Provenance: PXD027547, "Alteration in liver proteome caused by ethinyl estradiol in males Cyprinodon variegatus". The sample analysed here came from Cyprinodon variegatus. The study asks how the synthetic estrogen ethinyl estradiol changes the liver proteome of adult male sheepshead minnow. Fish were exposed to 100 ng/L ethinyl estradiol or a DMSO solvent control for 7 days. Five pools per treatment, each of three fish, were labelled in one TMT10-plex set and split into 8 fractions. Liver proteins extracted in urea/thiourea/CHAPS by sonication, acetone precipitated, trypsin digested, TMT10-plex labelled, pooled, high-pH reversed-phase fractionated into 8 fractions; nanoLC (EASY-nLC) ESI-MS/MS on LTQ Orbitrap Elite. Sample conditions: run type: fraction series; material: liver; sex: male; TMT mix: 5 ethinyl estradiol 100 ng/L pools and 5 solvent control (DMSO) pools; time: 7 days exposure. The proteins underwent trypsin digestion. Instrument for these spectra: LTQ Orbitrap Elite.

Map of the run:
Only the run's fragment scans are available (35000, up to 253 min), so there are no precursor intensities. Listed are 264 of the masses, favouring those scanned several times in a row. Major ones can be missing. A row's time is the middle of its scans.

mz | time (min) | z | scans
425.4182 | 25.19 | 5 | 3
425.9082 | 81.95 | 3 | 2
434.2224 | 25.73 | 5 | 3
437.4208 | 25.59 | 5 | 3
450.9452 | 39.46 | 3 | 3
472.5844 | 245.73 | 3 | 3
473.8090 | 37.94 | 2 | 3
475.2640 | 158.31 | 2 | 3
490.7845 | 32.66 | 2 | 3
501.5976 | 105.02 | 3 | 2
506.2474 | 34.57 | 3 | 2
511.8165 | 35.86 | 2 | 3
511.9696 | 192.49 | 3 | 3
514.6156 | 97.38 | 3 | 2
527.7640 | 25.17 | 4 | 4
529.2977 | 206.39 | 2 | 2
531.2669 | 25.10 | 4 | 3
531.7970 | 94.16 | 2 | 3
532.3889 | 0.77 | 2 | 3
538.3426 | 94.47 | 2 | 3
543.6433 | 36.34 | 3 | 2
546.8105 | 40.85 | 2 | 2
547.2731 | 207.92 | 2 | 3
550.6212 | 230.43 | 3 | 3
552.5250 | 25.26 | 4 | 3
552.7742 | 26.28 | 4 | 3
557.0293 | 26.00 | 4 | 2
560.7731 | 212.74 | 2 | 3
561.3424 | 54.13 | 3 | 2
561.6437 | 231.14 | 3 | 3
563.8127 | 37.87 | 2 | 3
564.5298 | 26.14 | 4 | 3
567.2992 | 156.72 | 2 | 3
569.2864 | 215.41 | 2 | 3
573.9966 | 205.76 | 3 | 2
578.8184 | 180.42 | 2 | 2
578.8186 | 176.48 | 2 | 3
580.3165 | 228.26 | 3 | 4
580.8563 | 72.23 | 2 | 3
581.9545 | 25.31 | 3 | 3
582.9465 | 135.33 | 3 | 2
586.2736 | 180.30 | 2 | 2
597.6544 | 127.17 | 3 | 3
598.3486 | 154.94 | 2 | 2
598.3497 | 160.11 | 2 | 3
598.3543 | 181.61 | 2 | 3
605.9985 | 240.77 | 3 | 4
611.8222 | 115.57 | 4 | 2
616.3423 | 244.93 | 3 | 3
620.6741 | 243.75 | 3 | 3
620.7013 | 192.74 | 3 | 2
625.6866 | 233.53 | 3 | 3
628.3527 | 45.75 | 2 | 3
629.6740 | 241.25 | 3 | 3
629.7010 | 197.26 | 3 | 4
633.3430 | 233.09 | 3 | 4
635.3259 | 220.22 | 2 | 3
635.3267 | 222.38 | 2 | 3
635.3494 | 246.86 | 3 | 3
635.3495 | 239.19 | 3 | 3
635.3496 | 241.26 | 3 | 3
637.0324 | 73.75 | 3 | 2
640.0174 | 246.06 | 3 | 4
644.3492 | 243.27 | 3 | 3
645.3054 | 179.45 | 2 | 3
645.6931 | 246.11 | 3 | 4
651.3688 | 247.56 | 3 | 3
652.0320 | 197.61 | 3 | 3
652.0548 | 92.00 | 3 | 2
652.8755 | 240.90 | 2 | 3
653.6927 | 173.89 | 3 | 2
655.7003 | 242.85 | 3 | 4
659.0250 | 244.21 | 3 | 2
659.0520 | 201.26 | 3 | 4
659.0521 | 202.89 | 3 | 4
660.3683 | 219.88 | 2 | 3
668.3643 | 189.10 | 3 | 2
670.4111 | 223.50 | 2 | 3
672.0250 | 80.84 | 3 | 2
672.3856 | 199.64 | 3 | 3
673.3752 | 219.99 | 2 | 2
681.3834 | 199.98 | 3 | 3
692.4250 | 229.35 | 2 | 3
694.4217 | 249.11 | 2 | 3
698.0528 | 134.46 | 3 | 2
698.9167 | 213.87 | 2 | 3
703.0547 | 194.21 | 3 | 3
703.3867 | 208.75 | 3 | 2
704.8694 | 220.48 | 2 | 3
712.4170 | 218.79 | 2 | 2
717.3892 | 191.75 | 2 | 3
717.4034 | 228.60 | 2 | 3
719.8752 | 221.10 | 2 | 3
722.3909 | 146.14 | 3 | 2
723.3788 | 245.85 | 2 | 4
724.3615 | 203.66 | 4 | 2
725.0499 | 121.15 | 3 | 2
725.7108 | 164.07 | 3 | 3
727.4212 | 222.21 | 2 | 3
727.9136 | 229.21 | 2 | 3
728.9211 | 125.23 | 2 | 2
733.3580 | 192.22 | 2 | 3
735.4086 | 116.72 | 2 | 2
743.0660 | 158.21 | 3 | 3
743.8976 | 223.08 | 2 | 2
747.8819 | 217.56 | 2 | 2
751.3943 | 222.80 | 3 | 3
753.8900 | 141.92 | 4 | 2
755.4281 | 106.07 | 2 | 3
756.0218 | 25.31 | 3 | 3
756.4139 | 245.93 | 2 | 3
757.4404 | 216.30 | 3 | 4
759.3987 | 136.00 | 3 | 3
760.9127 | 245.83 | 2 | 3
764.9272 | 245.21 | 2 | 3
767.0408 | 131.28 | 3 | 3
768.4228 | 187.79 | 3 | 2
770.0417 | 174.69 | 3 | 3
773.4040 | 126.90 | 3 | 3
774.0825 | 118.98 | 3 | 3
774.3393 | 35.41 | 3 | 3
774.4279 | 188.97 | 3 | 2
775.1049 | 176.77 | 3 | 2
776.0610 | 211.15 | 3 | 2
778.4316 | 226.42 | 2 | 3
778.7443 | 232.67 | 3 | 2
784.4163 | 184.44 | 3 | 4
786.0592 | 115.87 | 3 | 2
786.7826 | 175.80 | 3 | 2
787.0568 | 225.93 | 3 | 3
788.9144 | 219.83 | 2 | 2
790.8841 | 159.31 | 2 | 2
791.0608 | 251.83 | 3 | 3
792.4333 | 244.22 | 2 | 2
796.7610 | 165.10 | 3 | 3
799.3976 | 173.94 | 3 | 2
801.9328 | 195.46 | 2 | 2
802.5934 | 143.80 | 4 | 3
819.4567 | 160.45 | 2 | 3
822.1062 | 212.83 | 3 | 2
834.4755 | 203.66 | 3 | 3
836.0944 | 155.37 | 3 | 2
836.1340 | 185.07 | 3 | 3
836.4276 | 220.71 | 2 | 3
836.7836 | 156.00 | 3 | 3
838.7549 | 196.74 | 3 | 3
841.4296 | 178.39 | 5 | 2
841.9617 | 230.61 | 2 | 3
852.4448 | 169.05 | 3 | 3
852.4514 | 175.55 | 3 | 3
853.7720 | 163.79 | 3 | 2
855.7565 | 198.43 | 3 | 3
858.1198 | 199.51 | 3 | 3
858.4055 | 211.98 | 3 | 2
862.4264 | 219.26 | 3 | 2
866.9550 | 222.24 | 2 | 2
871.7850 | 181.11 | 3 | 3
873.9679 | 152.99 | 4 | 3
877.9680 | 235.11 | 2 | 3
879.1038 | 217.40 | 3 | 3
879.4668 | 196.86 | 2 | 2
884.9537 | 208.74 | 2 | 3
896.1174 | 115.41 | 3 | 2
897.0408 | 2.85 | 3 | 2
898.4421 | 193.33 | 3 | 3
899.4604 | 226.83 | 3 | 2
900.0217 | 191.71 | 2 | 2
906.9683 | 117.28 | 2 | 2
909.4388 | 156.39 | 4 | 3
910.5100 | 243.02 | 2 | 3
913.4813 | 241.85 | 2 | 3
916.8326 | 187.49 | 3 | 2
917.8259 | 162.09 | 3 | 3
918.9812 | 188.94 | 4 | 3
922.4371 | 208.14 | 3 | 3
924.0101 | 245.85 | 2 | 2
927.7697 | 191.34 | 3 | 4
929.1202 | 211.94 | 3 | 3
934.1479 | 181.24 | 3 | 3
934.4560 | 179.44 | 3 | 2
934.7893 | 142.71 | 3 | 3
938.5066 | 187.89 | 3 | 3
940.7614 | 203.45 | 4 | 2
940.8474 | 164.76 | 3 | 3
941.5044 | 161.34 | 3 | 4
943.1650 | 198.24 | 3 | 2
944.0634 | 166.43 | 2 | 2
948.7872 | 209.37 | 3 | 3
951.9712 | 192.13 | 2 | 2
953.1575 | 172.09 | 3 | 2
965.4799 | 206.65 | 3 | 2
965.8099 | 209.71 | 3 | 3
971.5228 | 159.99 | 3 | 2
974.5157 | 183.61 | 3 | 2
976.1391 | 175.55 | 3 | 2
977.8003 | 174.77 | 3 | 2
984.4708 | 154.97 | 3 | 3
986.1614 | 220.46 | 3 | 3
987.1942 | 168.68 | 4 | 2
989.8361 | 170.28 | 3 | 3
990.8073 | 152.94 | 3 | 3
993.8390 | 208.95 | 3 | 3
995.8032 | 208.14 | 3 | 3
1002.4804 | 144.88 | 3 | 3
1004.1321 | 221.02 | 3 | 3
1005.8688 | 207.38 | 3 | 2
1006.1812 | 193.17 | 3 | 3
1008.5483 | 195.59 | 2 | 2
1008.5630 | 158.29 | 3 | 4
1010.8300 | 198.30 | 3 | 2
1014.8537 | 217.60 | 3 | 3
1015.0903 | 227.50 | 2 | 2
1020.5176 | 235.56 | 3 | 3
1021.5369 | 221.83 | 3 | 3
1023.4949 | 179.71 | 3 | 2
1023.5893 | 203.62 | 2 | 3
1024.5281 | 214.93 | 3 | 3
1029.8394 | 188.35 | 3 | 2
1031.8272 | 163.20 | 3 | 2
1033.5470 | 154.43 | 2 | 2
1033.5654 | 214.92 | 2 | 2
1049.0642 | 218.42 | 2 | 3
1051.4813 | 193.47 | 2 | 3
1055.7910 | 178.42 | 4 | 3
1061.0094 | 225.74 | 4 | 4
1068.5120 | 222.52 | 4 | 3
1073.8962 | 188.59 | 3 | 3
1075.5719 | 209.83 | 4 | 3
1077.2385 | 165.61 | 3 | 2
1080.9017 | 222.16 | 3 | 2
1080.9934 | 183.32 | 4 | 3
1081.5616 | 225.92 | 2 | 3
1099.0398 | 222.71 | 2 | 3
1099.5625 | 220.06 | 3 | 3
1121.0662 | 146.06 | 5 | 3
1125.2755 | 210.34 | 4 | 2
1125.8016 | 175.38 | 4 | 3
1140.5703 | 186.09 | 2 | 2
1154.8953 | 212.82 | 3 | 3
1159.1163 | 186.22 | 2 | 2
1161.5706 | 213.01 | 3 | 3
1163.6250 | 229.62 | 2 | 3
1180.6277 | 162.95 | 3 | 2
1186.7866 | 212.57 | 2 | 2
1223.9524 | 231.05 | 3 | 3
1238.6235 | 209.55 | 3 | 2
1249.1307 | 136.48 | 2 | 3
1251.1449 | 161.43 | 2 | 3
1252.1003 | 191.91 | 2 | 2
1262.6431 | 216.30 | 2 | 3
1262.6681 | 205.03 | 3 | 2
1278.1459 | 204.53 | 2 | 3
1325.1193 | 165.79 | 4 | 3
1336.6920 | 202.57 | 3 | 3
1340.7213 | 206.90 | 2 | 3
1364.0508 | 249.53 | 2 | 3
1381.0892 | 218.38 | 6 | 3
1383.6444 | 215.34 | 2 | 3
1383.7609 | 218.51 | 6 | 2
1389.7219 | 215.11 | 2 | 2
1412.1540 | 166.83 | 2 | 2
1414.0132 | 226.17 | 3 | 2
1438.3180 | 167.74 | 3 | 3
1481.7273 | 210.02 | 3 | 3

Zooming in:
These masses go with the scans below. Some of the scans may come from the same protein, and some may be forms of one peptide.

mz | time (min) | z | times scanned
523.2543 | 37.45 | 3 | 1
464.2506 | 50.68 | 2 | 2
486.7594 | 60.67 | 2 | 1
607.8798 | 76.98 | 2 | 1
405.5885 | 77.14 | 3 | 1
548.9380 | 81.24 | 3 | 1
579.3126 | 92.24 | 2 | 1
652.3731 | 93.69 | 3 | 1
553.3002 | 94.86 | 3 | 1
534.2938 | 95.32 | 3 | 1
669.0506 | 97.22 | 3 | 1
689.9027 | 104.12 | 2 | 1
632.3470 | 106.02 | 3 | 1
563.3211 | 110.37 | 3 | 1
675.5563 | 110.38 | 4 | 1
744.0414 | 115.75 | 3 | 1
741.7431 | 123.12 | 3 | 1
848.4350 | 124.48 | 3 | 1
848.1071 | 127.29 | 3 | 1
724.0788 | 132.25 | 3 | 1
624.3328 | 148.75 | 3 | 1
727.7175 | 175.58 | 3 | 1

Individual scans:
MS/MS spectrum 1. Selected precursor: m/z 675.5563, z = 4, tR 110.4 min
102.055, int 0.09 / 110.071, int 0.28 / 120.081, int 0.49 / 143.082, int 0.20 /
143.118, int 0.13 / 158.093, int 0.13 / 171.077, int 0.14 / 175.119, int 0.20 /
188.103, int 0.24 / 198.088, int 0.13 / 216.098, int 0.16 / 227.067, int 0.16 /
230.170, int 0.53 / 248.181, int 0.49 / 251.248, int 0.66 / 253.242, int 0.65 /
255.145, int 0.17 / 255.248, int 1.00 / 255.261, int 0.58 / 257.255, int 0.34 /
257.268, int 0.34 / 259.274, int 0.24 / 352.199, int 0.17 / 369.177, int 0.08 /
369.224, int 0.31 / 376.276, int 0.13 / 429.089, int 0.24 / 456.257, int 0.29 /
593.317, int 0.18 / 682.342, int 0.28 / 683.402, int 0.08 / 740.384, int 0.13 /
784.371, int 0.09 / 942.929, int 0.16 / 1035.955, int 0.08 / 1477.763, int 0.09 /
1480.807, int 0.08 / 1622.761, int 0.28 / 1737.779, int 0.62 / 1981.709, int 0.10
Candidates, best first: {"[+229.1629]-NTEDGLNAFDGSDSC[+57.0215]FFHSPPR": 0.60}
Protein: 1,4-alpha-glucan branching enzyme (A0A3Q2GR33), if the peptide is right
Peak assignments: 175.119 -> y1 | 369.224 -> y3 | 456.257 -> y4 | 593.317 -> y5 | 740.384 -> y6 | 158.093 -> y1-NH3 | 255.145 -> y2-NH3 | 352.199 -> y3-NH3 | 102.055 -> imm. E | 110.071 -> imm. H | 120.081 -> imm. F | 230.170 -> intact tag

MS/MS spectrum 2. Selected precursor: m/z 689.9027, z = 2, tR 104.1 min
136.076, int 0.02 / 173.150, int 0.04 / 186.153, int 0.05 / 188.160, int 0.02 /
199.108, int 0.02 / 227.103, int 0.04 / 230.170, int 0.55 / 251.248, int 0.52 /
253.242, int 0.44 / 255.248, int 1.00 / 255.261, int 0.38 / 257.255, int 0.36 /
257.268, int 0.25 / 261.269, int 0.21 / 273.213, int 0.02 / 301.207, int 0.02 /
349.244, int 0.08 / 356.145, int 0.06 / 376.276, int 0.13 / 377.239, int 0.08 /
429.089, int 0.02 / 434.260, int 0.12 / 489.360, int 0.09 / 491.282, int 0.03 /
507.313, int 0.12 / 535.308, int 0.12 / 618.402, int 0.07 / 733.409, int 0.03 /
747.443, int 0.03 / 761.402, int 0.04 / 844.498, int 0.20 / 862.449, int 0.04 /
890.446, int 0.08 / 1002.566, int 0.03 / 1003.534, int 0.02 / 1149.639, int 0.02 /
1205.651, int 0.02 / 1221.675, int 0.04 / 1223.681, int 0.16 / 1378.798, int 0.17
Candidates, best first: {"[+229.1629]-FGTPEELK[+229.1629]": 0.99}
Protein: 1,4-alpha-glucan branching enzyme (A0A3Q2GR33)
Peak assignments: 376.276 -> y1 | 489.360 -> y2 | 618.402 -> y3 | 747.443 -> y4 | 844.498 -> y5 | 1002.566 -> y7 | 377.239 -> b1 | 434.260 -> b2 | 535.308 -> b3 | 761.402 -> b5 | 890.446 -> b6 | 1003.534 -> b7 | 349.244 -> a1 | 507.313 -> a3 | 733.409 -> a5 | 862.449 -> a6 | 1378.798 -> precursor | 356.145 -> internal PEE | 230.170 -> intact tag

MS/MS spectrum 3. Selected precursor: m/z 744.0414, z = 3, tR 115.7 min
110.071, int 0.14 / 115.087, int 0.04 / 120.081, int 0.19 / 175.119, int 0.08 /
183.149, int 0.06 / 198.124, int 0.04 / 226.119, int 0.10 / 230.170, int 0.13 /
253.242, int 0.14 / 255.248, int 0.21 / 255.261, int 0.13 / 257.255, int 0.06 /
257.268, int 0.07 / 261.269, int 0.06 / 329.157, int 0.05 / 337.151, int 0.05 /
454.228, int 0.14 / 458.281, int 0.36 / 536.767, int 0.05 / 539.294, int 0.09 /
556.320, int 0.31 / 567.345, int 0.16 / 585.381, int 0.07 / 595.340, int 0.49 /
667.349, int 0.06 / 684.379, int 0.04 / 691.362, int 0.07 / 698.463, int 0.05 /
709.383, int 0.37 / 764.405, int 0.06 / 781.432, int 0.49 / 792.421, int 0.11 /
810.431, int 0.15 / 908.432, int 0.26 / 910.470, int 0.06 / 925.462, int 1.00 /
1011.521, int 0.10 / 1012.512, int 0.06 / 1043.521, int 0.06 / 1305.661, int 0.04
Candidates, best first: {"[+229.1629]-LDHNTDFFTEPQPLNGR": 0.99}
Protein: 1,4-alpha-glucan branching enzyme (A0A3Q2GR33)
Peak assignments: 175.119 -> y1 | 556.320 -> y5 | 684.379 -> y6 | 781.432 -> y7 | 910.470 -> y8 | 1011.521 -> y9 | 1305.661 -> y11 | 458.281 -> b2 | 595.340 -> b3 | 709.383 -> b4 | 810.431 -> b5 | 925.462 -> b6 | 536.767 -> b7^2 | 329.157 -> y3-NH3 | 539.294 -> y5-NH3 | 667.349 -> y6-NH3 | 764.405 -> y7-NH3 | 792.421 -> b5-H2O | 908.432 -> b6-NH3 | 454.228 -> b6-H2O^2 | 567.345 -> a3 | 198.124 -> internal PQ-CO | 226.119 -> internal PQ | 110.071 -> imm. H | 120.081 -> imm. F | 230.170 -> intact tag

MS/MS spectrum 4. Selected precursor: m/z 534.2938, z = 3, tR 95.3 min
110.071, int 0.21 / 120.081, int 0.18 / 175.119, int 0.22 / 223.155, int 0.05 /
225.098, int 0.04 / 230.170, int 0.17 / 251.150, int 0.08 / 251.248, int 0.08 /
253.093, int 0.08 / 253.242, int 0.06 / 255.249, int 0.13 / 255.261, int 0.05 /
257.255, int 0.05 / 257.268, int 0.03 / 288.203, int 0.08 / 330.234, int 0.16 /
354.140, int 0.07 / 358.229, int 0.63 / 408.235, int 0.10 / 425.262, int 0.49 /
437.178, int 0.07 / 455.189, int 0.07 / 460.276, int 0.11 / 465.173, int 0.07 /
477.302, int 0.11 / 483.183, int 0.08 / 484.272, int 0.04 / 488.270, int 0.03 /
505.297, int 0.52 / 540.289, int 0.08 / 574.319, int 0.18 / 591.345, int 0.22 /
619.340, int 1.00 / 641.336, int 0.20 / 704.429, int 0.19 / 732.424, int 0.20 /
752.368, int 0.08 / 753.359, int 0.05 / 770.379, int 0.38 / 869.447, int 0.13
Candidates, best first: {"[+229.1629]-QFNLVETDHLR": 0.99}
Protein: 1,4-alpha-glucan branching enzyme (A0A3Q2GR33)
Peak assignments: 175.119 -> y1 | 288.203 -> y2 | 425.262 -> y3 | 540.289 -> y4 | 641.336 -> y5 | 770.379 -> y6 | 869.447 -> y7 | 358.229 -> b1 | 505.297 -> b2 | 619.340 -> b3 | 732.424 -> b4 | 408.235 -> y3-NH3 | 752.368 -> y6-H2O | 753.359 -> y6-NH3 | 488.270 -> b2-NH3 | 330.234 -> a1 | 477.302 -> a2 | 591.345 -> a3 | 704.429 -> a4 | 223.155 -> internal HL-CO | 225.098 -> internal DH-CO | 251.150 -> internal HL | 253.093 -> internal DH | 354.140 -> internal TDH | 483.183 -> internal ETDH | 110.071 -> imm. H | 120.081 -> imm. F | 230.170 -> intact tag

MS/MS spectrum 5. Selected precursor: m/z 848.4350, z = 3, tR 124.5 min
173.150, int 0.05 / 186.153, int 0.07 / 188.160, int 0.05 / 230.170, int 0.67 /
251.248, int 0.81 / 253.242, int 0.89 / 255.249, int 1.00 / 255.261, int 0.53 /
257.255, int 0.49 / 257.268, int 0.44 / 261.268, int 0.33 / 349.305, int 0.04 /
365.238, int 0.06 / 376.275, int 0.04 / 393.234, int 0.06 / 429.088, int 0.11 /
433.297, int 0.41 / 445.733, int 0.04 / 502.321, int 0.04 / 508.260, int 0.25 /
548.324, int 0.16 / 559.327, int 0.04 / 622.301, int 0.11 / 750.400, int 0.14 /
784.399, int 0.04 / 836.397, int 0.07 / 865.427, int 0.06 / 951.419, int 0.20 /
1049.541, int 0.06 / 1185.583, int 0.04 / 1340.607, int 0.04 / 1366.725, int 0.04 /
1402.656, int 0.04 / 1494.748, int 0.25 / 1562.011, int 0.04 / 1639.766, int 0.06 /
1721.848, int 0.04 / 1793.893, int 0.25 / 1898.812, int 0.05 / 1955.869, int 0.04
Candidates, best first: {"[+229.1629]-YDNVDDAK[+229.1629]DALDAMN[+0.9840]GK[+229.1629]": 0.99}
Protein: Cold inducible RNA binding protein a (A0A3Q2DRW2)
Peak assignments: 376.275 -> y1 | 433.297 -> y2 | 548.324 -> y3 | 750.400 -> y5 | 865.427 -> y6 | 1049.541 -> y8 | 393.234 -> b1 | 508.260 -> b2 | 622.301 -> b3 | 836.397 -> b5 | 951.419 -> b6 | 1494.748 -> b9 | 1793.893 -> b12 | 365.238 -> a1 | 230.170 -> intact tag

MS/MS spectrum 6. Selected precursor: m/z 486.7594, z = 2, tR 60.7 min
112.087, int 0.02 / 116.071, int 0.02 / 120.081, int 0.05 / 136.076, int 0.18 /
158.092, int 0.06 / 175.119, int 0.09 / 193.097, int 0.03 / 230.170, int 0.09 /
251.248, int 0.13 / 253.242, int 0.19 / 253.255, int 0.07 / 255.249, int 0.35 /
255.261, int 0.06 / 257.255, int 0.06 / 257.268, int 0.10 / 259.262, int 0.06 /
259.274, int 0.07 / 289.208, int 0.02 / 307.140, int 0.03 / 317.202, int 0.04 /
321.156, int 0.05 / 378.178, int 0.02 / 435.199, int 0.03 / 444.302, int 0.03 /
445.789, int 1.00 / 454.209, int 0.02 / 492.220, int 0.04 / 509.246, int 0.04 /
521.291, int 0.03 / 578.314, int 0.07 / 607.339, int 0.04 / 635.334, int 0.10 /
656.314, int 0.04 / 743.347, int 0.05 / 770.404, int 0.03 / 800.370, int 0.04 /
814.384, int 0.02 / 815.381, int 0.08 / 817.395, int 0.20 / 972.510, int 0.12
Candidates, best first: {"[+229.1629]-SFGGGYR": 0.99}
Protein: Cold inducible RNA binding protein a (A0A3Q2DRW2)
Peak assignments: 175.119 -> y1 | 509.246 -> y5 | 656.314 -> y6 | 317.202 -> b1 | 521.291 -> b3 | 578.314 -> b4 | 635.334 -> b5 | 158.092 -> y1-NH3 | 321.156 -> y2-NH3 | 378.178 -> y3-NH3 | 435.199 -> y4-NH3 | 492.220 -> y5-NH3 | 289.208 -> a1 | 607.339 -> a5 | 972.510 -> precursor | 112.087 -> imm. R-NH3 | 120.081 -> imm. F | 136.076 -> imm. Y | 230.170 -> intact tag

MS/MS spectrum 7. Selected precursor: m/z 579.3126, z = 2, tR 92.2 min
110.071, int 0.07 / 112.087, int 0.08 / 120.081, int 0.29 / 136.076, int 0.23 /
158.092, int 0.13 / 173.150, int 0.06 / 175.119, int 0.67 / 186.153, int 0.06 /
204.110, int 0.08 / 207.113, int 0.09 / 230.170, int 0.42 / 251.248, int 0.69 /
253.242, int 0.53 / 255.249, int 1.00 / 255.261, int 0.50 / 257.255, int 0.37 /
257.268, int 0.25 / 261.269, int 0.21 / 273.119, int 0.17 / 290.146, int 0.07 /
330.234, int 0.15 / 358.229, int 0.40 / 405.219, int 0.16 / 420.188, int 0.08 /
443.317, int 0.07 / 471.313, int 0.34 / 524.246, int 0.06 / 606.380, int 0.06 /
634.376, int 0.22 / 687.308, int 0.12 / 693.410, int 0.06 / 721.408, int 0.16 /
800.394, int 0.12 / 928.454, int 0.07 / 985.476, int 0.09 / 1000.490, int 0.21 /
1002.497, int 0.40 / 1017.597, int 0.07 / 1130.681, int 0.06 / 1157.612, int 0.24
Candidates, best first: {"[+229.1629]-QLYSFDR": 0.90}
Protein: 1,4-alpha-glucan branching enzyme (A0A3Q2GR33)
Peak assignments: 175.119 -> y1 | 290.146 -> y2 | 524.246 -> y4 | 687.308 -> y5 | 800.394 -> y6 | 358.229 -> b1 | 471.313 -> b2 | 634.376 -> b3 | 721.408 -> b4 | 158.092 -> y1-NH3 | 273.119 -> y2-NH3 | 420.188 -> y3-NH3 | 330.234 -> a1 | 443.317 -> a2 | 606.380 -> a3 | 693.410 -> a4 | 1157.612 -> precursor | 112.087 -> imm. R-NH3 | 120.081 -> imm. F | 136.076 -> imm. Y | 230.170 -> intact tag

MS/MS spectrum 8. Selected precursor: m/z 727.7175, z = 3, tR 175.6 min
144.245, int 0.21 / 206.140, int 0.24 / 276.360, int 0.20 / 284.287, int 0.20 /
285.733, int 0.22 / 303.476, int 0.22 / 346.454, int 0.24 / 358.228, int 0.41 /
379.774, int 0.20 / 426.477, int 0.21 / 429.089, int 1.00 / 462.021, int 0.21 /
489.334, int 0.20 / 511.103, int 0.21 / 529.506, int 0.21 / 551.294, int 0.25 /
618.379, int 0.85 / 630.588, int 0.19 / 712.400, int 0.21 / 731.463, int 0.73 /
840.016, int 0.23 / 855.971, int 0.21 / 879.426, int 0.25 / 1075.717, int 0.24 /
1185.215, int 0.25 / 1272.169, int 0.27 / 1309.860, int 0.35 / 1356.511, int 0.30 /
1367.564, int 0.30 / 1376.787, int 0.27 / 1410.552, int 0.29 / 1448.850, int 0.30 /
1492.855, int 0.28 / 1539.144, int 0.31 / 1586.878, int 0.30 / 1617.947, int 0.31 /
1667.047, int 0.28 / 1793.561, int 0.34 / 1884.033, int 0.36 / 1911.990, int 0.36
Candidates, best first: {"[+229.1629]-QLFLLEEAEGGVDQFTR": 0.75}
Protein: 1,4-alpha-glucan branching enzyme (A0A3Q2GR33), if the peptide is right
Peak assignments: 551.294 -> y4 | 879.426 -> y8 | 358.228 -> b1 | 618.379 -> b3 | 731.463 -> b4

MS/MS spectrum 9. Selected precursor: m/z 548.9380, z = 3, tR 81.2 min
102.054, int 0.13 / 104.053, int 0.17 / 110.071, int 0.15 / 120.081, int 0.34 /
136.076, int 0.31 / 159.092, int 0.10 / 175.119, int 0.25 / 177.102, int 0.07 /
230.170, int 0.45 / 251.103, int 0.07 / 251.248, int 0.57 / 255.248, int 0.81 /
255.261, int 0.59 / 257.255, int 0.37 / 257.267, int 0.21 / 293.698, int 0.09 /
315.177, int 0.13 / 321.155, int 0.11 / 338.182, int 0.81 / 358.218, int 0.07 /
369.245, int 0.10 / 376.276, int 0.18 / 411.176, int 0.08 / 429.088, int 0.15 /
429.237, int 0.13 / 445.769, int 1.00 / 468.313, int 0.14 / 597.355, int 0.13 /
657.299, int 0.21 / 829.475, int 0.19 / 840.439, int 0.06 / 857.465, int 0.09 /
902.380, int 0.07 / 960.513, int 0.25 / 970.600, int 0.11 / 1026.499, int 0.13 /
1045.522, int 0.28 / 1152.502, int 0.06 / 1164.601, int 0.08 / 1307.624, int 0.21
Candidates, best first: {"[+229.1629]-RVEEGGMGFDYR": 0.99}
Protein: 1,4-alpha-glucan branching enzyme (A0A3Q2GR33)
Peak assignments: 175.119 -> y1 | 338.182 -> y2 | 657.299 -> y5 | 902.380 -> y8 | 857.465 -> b6 | 429.237 -> b6^2 | 1045.522 -> b8 | 1307.624 -> b10 | 321.155 -> y2-NH3 | 468.313 -> b2-NH3 | 597.355 -> b3-NH3 | 840.439 -> b6-NH3 | 829.475 -> a6 | 102.054 -> imm. E | 104.053 -> imm. M | 120.081 -> imm. F | 136.076 -> imm. Y | 230.170 -> intact tag

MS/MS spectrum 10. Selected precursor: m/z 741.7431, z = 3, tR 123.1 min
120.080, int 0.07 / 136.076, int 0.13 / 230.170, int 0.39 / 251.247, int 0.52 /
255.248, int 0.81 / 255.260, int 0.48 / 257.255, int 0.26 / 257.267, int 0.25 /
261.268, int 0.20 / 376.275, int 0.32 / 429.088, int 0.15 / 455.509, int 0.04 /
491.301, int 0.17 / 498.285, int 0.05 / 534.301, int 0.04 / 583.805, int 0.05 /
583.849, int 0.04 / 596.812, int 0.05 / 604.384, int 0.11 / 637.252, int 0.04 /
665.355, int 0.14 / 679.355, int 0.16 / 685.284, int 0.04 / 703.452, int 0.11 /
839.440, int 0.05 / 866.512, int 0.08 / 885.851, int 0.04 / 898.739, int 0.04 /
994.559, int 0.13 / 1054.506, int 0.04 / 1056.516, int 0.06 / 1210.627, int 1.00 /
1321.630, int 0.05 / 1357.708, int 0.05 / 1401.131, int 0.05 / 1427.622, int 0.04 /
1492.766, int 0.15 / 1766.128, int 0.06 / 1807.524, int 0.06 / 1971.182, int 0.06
Candidates, best first: {"[+229.1629]-EK[+229.1629]YDTDFYVLDK[+229.1629]": 0.99}
Protein: Aspartate--tRNA ligase, cytoplasmic (A0A3Q2CH56)
Peak assignments: 376.275 -> y1 | 491.301 -> y2 | 604.384 -> y3 | 703.452 -> y4 | 866.512 -> y5 | 994.559 -> b4 | 1210.627 -> b6 | 1357.708 -> b7 | 679.355 -> b7^2 | 498.285 -> y6-H2O^2 | 596.812 -> b6-H2O^2 | 120.080 -> imm. F | 136.076 -> imm. Y | 230.170 -> intact tag

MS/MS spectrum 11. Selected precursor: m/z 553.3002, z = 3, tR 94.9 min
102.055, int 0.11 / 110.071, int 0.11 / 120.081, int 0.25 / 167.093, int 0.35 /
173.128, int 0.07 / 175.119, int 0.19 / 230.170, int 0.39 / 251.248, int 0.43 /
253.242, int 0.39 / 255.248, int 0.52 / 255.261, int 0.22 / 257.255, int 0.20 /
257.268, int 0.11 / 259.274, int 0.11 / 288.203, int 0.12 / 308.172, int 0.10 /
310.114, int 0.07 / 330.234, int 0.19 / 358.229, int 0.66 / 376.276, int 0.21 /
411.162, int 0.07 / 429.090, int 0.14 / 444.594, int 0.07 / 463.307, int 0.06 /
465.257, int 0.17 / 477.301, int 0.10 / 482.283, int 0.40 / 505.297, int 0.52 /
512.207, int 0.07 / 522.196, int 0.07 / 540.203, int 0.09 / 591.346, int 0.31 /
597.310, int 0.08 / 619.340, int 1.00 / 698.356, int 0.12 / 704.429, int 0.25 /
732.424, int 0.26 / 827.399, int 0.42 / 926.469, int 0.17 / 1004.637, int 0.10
Relative to scan 4, the neutral mass is about 57.02 Da heavier. Shared peaks include scan 4's b1, b2, b3, b4, y1 and y2. Shifted by that mass: scan 4's y3 to 482.283, y4 to 597.310, y5 to 698.356, y6 to 827.399, y7 to 926.469.
Candidates, best first: {"[+229.1629]-QFNLVETDH[+57.0215]LR": 0.90}
Protein: 1,4-alpha-glucan branching enzyme (A0A3Q2GR33)
Peak assignments: 175.119 -> y1 | 288.203 -> y2 | 482.283 -> y3 | 597.310 -> y4 | 698.356 -> y5 | 827.399 -> y6 | 926.469 -> y7 | 358.229 -> b1 | 505.297 -> b2 | 619.340 -> b3 | 732.424 -> b4 | 465.257 -> y3-NH3 | 330.234 -> a1 | 477.301 -> a2 | 591.346 -> a3 | 704.429 -> a4 | 308.172 -> internal H[+57.0215]L | 310.114 -> internal DH[+57.0215] | 411.162 -> internal TDH[+57.0215] | 540.203 -> internal ETDH[+57.0215] | 102.055 -> imm. E | 110.071 -> imm. H | 120.081 -> imm. F | 230.170 -> intact tag

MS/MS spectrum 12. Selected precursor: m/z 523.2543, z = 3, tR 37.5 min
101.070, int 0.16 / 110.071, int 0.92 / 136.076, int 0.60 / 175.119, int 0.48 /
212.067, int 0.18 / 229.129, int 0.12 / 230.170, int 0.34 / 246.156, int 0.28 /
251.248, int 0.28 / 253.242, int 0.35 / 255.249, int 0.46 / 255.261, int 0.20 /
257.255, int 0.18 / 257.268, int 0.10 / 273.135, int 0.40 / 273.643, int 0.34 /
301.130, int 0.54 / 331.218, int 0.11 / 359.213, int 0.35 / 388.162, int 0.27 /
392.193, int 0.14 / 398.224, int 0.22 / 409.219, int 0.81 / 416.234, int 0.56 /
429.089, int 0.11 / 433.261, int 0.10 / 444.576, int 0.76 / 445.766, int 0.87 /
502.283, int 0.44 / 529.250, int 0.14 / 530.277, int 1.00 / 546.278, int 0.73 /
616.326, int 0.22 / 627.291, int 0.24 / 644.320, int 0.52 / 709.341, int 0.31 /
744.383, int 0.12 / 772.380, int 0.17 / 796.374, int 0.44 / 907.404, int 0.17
Candidates, best first: {"[+229.1629]-EGNNQSYHYAR": 0.99}
Protein: 1,4-alpha-glucan branching enzyme (A0A3Q2GR33)
Peak assignments: 175.119 -> y1 | 246.156 -> y2 | 409.219 -> y3 | 546.278 -> y4 | 273.643 -> y4^2 | 709.341 -> y5 | 796.374 -> y6 | 359.213 -> b1 | 416.234 -> b2 | 530.277 -> b3 | 644.320 -> b4 | 772.380 -> b5 | 229.129 -> y2-NH3 | 392.193 -> y3-NH3 | 529.250 -> y4-NH3 | 907.404 -> y7-NH3 | 398.224 -> b2-H2O | 627.291 -> b4-NH3 | 331.218 -> a1 | 502.283 -> a3 | 616.326 -> a4 | 744.383 -> a5 | 273.135 -> internal YH-CO | 301.130 -> internal YH | 388.162 -> internal SYH | 101.070 -> imm. Q | 110.071 -> imm. H | 136.076 -> imm. Y | 230.170 -> intact tag

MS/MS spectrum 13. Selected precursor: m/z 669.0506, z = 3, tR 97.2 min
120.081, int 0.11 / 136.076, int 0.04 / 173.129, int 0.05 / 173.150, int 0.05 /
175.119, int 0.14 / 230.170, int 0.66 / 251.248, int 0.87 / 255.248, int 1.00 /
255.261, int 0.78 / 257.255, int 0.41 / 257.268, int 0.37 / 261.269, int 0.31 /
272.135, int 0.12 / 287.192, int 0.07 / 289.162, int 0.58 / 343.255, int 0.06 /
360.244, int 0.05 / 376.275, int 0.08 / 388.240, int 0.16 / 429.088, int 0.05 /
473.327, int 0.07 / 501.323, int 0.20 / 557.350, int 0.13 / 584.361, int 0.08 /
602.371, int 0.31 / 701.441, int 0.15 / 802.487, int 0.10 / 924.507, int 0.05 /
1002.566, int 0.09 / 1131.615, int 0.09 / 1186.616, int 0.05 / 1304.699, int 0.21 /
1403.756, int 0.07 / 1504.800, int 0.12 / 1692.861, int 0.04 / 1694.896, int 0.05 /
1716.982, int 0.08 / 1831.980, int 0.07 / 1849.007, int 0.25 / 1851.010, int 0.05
Candidates, best first: {"[+229.1629]-GTITVTAEEIK[+229.1629]DNR": 0.99}
Protein: Copine-3 (A0A3Q2CA92)
Peak assignments: 175.119 -> y1 | 289.162 -> y2 | 1304.699 -> y9 | 287.192 -> b1 | 388.240 -> b2 | 501.323 -> b3 | 602.371 -> b4 | 701.441 -> b5 | 802.487 -> b6 | 1002.566 -> b8 | 1131.615 -> b9 | 1716.982 -> b12 | 272.135 -> y2-NH3 | 1186.616 -> y8-NH3 | 584.361 -> b4-H2O | 360.244 -> a2 | 473.327 -> a3 | 230.170 -> intact tag

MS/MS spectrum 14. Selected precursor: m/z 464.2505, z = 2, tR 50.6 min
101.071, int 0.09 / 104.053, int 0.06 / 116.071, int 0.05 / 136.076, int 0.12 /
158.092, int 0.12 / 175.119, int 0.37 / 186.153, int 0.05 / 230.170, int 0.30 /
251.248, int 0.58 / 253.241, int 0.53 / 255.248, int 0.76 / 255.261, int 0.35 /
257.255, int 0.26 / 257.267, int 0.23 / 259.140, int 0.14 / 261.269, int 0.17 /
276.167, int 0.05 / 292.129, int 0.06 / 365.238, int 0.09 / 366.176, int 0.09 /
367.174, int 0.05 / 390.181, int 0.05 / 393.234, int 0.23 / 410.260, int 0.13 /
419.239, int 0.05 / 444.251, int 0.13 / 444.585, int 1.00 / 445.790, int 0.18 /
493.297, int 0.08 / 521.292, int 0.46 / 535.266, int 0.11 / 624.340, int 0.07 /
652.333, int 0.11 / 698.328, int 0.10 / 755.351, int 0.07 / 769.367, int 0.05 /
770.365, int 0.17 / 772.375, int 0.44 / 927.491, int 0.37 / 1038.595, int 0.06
Candidates, best first: no confident match

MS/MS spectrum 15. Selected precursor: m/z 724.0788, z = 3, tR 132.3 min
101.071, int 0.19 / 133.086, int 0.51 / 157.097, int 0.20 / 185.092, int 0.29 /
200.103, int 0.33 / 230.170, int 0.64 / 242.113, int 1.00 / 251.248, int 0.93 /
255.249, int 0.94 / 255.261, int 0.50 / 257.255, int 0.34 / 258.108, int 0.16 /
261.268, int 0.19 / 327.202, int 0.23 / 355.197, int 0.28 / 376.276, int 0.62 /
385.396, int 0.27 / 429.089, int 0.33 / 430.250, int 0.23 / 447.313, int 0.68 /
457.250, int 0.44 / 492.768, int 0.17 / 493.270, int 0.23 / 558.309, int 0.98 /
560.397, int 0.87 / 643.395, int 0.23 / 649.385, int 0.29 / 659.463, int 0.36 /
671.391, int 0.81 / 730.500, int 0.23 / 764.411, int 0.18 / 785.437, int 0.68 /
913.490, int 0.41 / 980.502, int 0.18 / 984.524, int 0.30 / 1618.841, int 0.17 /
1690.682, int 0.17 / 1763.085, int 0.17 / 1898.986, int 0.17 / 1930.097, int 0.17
Candidates, best first: {"[+229.1629]-AEQINQAAGEAQAVLAK[+229.1629]": 0.99}
Protein: Stomatin-like protein 2, mitochondrial (A0A3Q2EI02)
Peak assignments: 376.276 -> y1 | 447.313 -> y2 | 560.397 -> y3 | 659.463 -> y4 | 730.500 -> y5 | 430.250 -> b2 | 558.309 -> b3 | 671.391 -> b4 | 785.437 -> b5 | 913.490 -> b6 | 984.524 -> b7 | 643.395 -> a4 | 200.103 -> internal AAG | 258.108 -> internal AGE | 101.071 -> imm. Q | 230.170 -> intact tag

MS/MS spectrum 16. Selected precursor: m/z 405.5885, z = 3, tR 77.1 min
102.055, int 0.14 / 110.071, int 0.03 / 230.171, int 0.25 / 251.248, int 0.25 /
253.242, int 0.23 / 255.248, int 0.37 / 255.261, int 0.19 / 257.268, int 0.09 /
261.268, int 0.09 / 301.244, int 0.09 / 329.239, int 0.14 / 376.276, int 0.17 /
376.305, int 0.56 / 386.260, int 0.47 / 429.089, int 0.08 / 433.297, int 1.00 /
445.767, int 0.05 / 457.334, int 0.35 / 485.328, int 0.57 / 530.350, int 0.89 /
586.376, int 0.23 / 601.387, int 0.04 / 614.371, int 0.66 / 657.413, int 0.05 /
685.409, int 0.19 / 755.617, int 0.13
Candidates, best first: {"[+229.1629]-VGVEAPGK[+229.1629]": 0.99}
Protein: 1,4-alpha-glucan branching enzyme (A0A3Q2GR33)
Peak assignments: 376.276 -> y1 | 433.297 -> y2 | 530.350 -> y3 | 601.387 -> y4 | 329.239 -> b1 | 386.260 -> b2 | 485.328 -> b3 | 614.371 -> b4 | 685.409 -> b5 | 301.244 -> a1 | 457.334 -> a3 | 586.376 -> a4 | 657.413 -> a5 | 102.055 -> imm. E | 230.171 -> intact tag

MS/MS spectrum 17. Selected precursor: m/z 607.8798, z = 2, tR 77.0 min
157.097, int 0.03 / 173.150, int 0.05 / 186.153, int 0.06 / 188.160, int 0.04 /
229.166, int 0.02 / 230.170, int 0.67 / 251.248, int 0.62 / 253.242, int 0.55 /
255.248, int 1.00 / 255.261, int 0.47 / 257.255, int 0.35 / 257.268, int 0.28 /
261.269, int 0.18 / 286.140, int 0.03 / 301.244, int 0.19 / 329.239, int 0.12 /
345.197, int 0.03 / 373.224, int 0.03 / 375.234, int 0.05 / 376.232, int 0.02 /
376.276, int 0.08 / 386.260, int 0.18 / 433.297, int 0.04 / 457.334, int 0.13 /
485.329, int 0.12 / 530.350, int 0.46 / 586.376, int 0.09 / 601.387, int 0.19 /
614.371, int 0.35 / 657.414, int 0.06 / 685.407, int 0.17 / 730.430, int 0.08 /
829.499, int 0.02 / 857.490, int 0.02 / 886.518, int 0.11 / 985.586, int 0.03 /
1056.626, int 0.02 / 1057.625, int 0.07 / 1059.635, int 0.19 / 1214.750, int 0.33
Same neutral mass as scan 16, at another charge and at about the same time. Shared peaks include that scan's b2, b3, b4, b5, y1, y2, y3 and y4.
Candidates, best first: {"[+229.1629]-VGVEAPGK[+229.1629]": 0.99}
Protein: 1,4-alpha-glucan branching enzyme (A0A3Q2GR33)
Peak assignments: 376.276 -> y1 | 433.297 -> y2 | 530.350 -> y3 | 601.387 -> y4 | 730.430 -> y5 | 829.499 -> y6 | 886.518 -> y7 | 329.239 -> b1 | 386.260 -> b2 | 485.329 -> b3 | 614.371 -> b4 | 685.407 -> b5 | 301.244 -> a1 | 457.334 -> a3 | 586.376 -> a4 | 657.414 -> a5 | 1214.750 -> precursor | 286.140 -> internal GVE | 230.170 -> intact tag

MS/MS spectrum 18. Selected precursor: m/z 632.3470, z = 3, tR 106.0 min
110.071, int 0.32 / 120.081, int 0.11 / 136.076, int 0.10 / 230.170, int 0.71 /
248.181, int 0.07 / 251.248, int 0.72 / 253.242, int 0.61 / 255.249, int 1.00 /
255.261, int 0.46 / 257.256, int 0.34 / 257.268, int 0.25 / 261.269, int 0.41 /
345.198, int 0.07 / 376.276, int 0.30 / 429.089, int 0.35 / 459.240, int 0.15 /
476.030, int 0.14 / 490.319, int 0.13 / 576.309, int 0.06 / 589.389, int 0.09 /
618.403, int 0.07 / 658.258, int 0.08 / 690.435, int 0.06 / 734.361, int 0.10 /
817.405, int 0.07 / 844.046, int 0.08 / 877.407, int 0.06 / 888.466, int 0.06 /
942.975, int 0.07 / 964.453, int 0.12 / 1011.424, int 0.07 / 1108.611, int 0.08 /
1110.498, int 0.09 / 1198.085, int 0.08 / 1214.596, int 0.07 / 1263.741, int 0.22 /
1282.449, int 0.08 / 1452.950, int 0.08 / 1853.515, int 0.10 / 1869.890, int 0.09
Candidates, best first: {"[+229.1629]-DNFQTEIQTVNK[+229.1629]": 0.90}
Protein: Aspartate--tRNA ligase, cytoplasmic (A0A3Q2CH56)
Peak assignments: 376.276 -> y1 | 490.319 -> y2 | 589.389 -> y3 | 690.435 -> y4 | 345.198 -> b1 | 459.240 -> b2 | 734.361 -> b4 | 964.453 -> b6 | 817.405 -> b5-H2O | 120.081 -> imm. F | 230.170 -> intact tag

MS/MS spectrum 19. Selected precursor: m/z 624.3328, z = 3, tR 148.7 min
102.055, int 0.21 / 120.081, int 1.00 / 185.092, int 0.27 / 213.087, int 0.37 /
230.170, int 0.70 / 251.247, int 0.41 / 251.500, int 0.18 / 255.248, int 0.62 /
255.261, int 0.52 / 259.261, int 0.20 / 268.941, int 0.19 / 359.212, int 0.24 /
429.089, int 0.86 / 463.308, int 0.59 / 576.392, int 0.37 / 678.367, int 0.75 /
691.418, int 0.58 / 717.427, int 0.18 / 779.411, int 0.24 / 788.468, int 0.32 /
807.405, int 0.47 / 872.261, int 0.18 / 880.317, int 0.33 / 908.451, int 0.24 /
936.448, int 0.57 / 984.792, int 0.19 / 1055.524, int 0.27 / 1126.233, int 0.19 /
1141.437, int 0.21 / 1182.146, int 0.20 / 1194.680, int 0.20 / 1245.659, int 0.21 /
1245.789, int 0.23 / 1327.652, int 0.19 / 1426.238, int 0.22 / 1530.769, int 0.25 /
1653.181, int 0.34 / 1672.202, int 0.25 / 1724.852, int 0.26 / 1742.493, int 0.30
Candidates, best first: {"[+229.1629]-FSVDEEFPDLSK[+229.1629]": 0.99}
Protein: creatine kinase (CKM, A0A3Q2D194)
Peak assignments: 463.308 -> y2 | 576.392 -> y3 | 691.418 -> y4 | 788.468 -> y5 | 678.367 -> b4 | 807.405 -> b5 | 936.448 -> b6 | 779.411 -> a5 | 908.451 -> a6 | 102.055 -> imm. E | 120.081 -> imm. F | 230.170 -> intact tag

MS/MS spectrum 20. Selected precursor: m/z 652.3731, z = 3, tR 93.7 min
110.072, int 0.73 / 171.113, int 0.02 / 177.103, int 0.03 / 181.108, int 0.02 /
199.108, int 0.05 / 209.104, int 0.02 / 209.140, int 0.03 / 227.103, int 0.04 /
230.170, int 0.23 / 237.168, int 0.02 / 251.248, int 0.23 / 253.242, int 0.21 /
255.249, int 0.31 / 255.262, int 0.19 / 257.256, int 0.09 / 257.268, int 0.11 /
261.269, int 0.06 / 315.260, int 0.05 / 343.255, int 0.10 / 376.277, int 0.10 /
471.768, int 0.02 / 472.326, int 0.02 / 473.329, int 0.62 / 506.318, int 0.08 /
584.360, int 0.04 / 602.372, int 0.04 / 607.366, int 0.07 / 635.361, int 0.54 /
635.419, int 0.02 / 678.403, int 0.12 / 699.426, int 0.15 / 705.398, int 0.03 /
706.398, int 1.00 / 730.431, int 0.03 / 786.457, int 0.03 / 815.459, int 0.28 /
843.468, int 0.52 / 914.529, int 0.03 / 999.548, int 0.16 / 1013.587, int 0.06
Candidates, best first: {"[+229.1629]-IYEAHVGIGSPEPK[+229.1629]": 0.99}
Protein: 1,4-alpha-glucan branching enzyme (A0A3Q2GR33)
Peak assignments: 376.277 -> y1 | 473.329 -> y2 | 237.168 -> y2^2 | 602.372 -> y3 | 699.426 -> y4 | 786.457 -> y5 | 1013.587 -> y8 | 343.255 -> b1 | 506.318 -> b2 | 635.361 -> b3 | 706.398 -> b4 | 471.768 -> b6^2 | 999.548 -> b7 | 584.360 -> y3-H2O | 315.260 -> a1 | 607.366 -> a3 | 678.403 -> a4 | 171.113 -> internal GI | 181.108 -> internal AH-CO | 199.108 -> internal PE-CO | 209.104 -> internal AH | 227.103 -> internal PE | 110.072 -> imm. H | 230.170 -> intact tag

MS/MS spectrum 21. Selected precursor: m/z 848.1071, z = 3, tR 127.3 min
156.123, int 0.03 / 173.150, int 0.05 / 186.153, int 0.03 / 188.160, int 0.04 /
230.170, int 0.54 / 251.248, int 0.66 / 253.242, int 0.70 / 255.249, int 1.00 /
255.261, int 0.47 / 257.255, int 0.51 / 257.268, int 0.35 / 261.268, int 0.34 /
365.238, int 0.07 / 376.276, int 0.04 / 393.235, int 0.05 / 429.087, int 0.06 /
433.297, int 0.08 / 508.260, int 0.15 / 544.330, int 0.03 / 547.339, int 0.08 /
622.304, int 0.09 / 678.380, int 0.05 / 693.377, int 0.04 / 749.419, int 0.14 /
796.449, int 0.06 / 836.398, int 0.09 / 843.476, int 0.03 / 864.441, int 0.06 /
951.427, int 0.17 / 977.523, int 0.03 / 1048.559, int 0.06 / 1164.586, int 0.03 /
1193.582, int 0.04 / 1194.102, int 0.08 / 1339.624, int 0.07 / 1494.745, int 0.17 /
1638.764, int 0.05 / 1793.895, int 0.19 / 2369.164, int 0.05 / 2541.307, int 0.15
Relative to scan 5, this peptide measures about 0.98 Da lighter. The peaks in common include that scan's b2, b3, b5, b6, b9, b12, y1 and y2. Shifted by that mass: that scan's y3 to 547.339, y5 to 749.419, y6 to 864.441, y8 to 1048.559.
Candidates, best first: {"[+229.1629]-YDNVDDAK[+229.1629]DALDAMNGK[+229.1629]": 0.99}
Protein: Cold inducible RNA binding protein a (A0A3Q2DRW2)
Peak assignments: 376.276 -> y1 | 433.297 -> y2 | 547.339 -> y3 | 678.380 -> y4 | 749.419 -> y5 | 864.441 -> y6 | 977.523 -> y7 | 1048.559 -> y8 | 796.449 -> y11^2 | 393.235 -> b1 | 508.260 -> b2 | 622.304 -> b3 | 836.398 -> b5 | 951.427 -> b6 | 1494.745 -> b9 | 1793.895 -> b12 | 365.238 -> a1 | 544.330 -> internal DAK[+229.1629] | 230.170 -> intact tag

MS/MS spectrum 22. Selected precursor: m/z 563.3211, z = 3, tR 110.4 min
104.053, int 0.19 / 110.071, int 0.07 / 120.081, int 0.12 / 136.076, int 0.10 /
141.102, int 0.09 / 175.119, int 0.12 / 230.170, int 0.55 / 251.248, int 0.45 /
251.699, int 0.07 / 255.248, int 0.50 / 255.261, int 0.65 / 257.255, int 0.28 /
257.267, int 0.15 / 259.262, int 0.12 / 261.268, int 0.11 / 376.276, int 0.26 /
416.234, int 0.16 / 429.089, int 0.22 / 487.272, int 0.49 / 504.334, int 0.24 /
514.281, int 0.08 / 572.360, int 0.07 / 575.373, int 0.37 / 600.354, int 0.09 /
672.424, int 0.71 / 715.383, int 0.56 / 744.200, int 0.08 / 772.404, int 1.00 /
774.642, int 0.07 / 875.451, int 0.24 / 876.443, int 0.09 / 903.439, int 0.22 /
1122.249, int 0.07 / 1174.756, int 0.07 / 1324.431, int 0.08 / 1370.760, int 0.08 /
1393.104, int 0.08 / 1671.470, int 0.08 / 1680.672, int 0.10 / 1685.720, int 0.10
Candidates, best first: {"[+229.1629]-GEAIDGMIPAQK[+229.1629]": 0.99}
Protein: a variant or close relative of creatine kinase (CKM, A0A3Q2D194)
Peak assignments: 376.276 -> y1 | 504.334 -> y2 | 575.373 -> y3 | 672.424 -> y4 | 416.234 -> b2 | 487.272 -> b3 | 600.354 -> b4 | 715.383 -> b5 | 772.404 -> b6 | 903.439 -> b7 | 572.360 -> a4 | 875.451 -> a7 | 104.053 -> imm. M | 230.170 -> intact tag

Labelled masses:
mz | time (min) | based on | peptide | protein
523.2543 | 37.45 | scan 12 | [+229.1629]-EGNNQSYHYAR | 1,4-alpha-glucan branching enzyme (A0A3Q2GR33)
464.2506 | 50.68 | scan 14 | not assigned | -
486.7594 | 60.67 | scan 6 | [+229.1629]-SFGGGYR | Cold inducible RNA binding protein a (A0A3Q2DRW2)
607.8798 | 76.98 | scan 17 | [+229.1629]-VGVEAPGK[+229.1629] | 1,4-alpha-glucan branching enzyme (A0A3Q2GR33)
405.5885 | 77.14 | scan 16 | [+229.1629]-VGVEAPGK[+229.1629] | 1,4-alpha-glucan branching enzyme (A0A3Q2GR33)
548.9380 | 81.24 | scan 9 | [+229.1629]-RVEEGGMGFDYR | 1,4-alpha-glucan branching enzyme (A0A3Q2GR33)
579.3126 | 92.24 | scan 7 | [+229.1629]-QLYSFDR | 1,4-alpha-glucan branching enzyme (A0A3Q2GR33)
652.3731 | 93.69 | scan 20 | [+229.1629]-IYEAHVGIGSPEPK[+229.1629] | 1,4-alpha-glucan branching enzyme (A0A3Q2GR33)
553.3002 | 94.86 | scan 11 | [+229.1629]-QFNLVETDH[+57.0215]LR | 1,4-alpha-glucan branching enzyme (A0A3Q2GR33)
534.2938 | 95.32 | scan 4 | [+229.1629]-QFNLVETDHLR | 1,4-alpha-glucan branching enzyme (A0A3Q2GR33)
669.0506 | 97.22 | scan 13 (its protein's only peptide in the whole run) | [+229.1629]-GTITVTAEEIK[+229.1629]DNR | Copine-3 (A0A3Q2CA92) (rests on one peptide)
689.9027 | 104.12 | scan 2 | [+229.1629]-FGTPEELK[+229.1629] | 1,4-alpha-glucan branching enzyme (A0A3Q2GR33)
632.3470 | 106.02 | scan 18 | [+229.1629]-DNFQTEIQTVNK[+229.1629] | Aspartate--tRNA ligase, cytoplasmic (A0A3Q2CH56)
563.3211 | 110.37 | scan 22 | [+229.1629]-GEAIDGMIPAQK[+229.1629] | a variant or close relative of CKM
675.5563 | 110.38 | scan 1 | [+229.1629]-NTEDGLNAFDGSDSC[+57.0215]FFHSPPR (uncertain) | 1,4-alpha-glucan branching enzyme (A0A3Q2GR33), if the peptide is right
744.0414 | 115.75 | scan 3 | [+229.1629]-LDHNTDFFTEPQPLNGR | 1,4-alpha-glucan branching enzyme (A0A3Q2GR33)
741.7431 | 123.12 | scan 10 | [+229.1629]-EK[+229.1629]YDTDFYVLDK[+229.1629] | Aspartate--tRNA ligase, cytoplasmic (A0A3Q2CH56)
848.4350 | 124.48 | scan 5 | [+229.1629]-YDNVDDAK[+229.1629]DALDAMN[+0.9840]GK[+229.1629] | Cold inducible RNA binding protein a (A0A3Q2DRW2)
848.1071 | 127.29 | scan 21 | [+229.1629]-YDNVDDAK[+229.1629]DALDAMNGK[+229.1629] | Cold inducible RNA binding protein a (A0A3Q2DRW2)
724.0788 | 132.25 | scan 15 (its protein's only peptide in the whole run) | [+229.1629]-AEQINQAAGEAQAVLAK[+229.1629] | Stomatin-like protein 2, mitochondrial (A0A3Q2EI02) (rests on one peptide)
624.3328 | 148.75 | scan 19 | [+229.1629]-FSVDEEFPDLSK[+229.1629] | CKM
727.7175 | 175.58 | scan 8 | [+229.1629]-QLFLLEEAEGGVDQFTR (uncertain) | 1,4-alpha-glucan branching enzyme (A0A3Q2GR33), if the peptide is right

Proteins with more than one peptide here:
- Scans 2, 3, 4, 7, 9, 11, 12, 16, 17 and 20: 8 peptides of 1,4-alpha-glucan branching enzyme (A0A3Q2GR33). These scans cover residues 184-197, 248-255, 408-419, 539-549, 551-561, 564-570, 623-630 and 648-664 of its 680 residues. Scans 1 and 8 may belong here too.
- Scans 5, 6 and 21: 2 peptides of Cold inducible RNA binding protein a (A0A3Q2DRW2). These scans cover residues 53-69 and 139-145 of its 185 residues.
- Scans 10 and 18: 2 peptides of Aspartate--tRNA ligase, cytoplasmic (A0A3Q2CH56). These scans cover residues 349-360 and 412-423 of its 531 residues.
- Scans 19 and 22: 2 peptides of creatine kinase (CKM, A0A3Q2D194) or of its close relatives.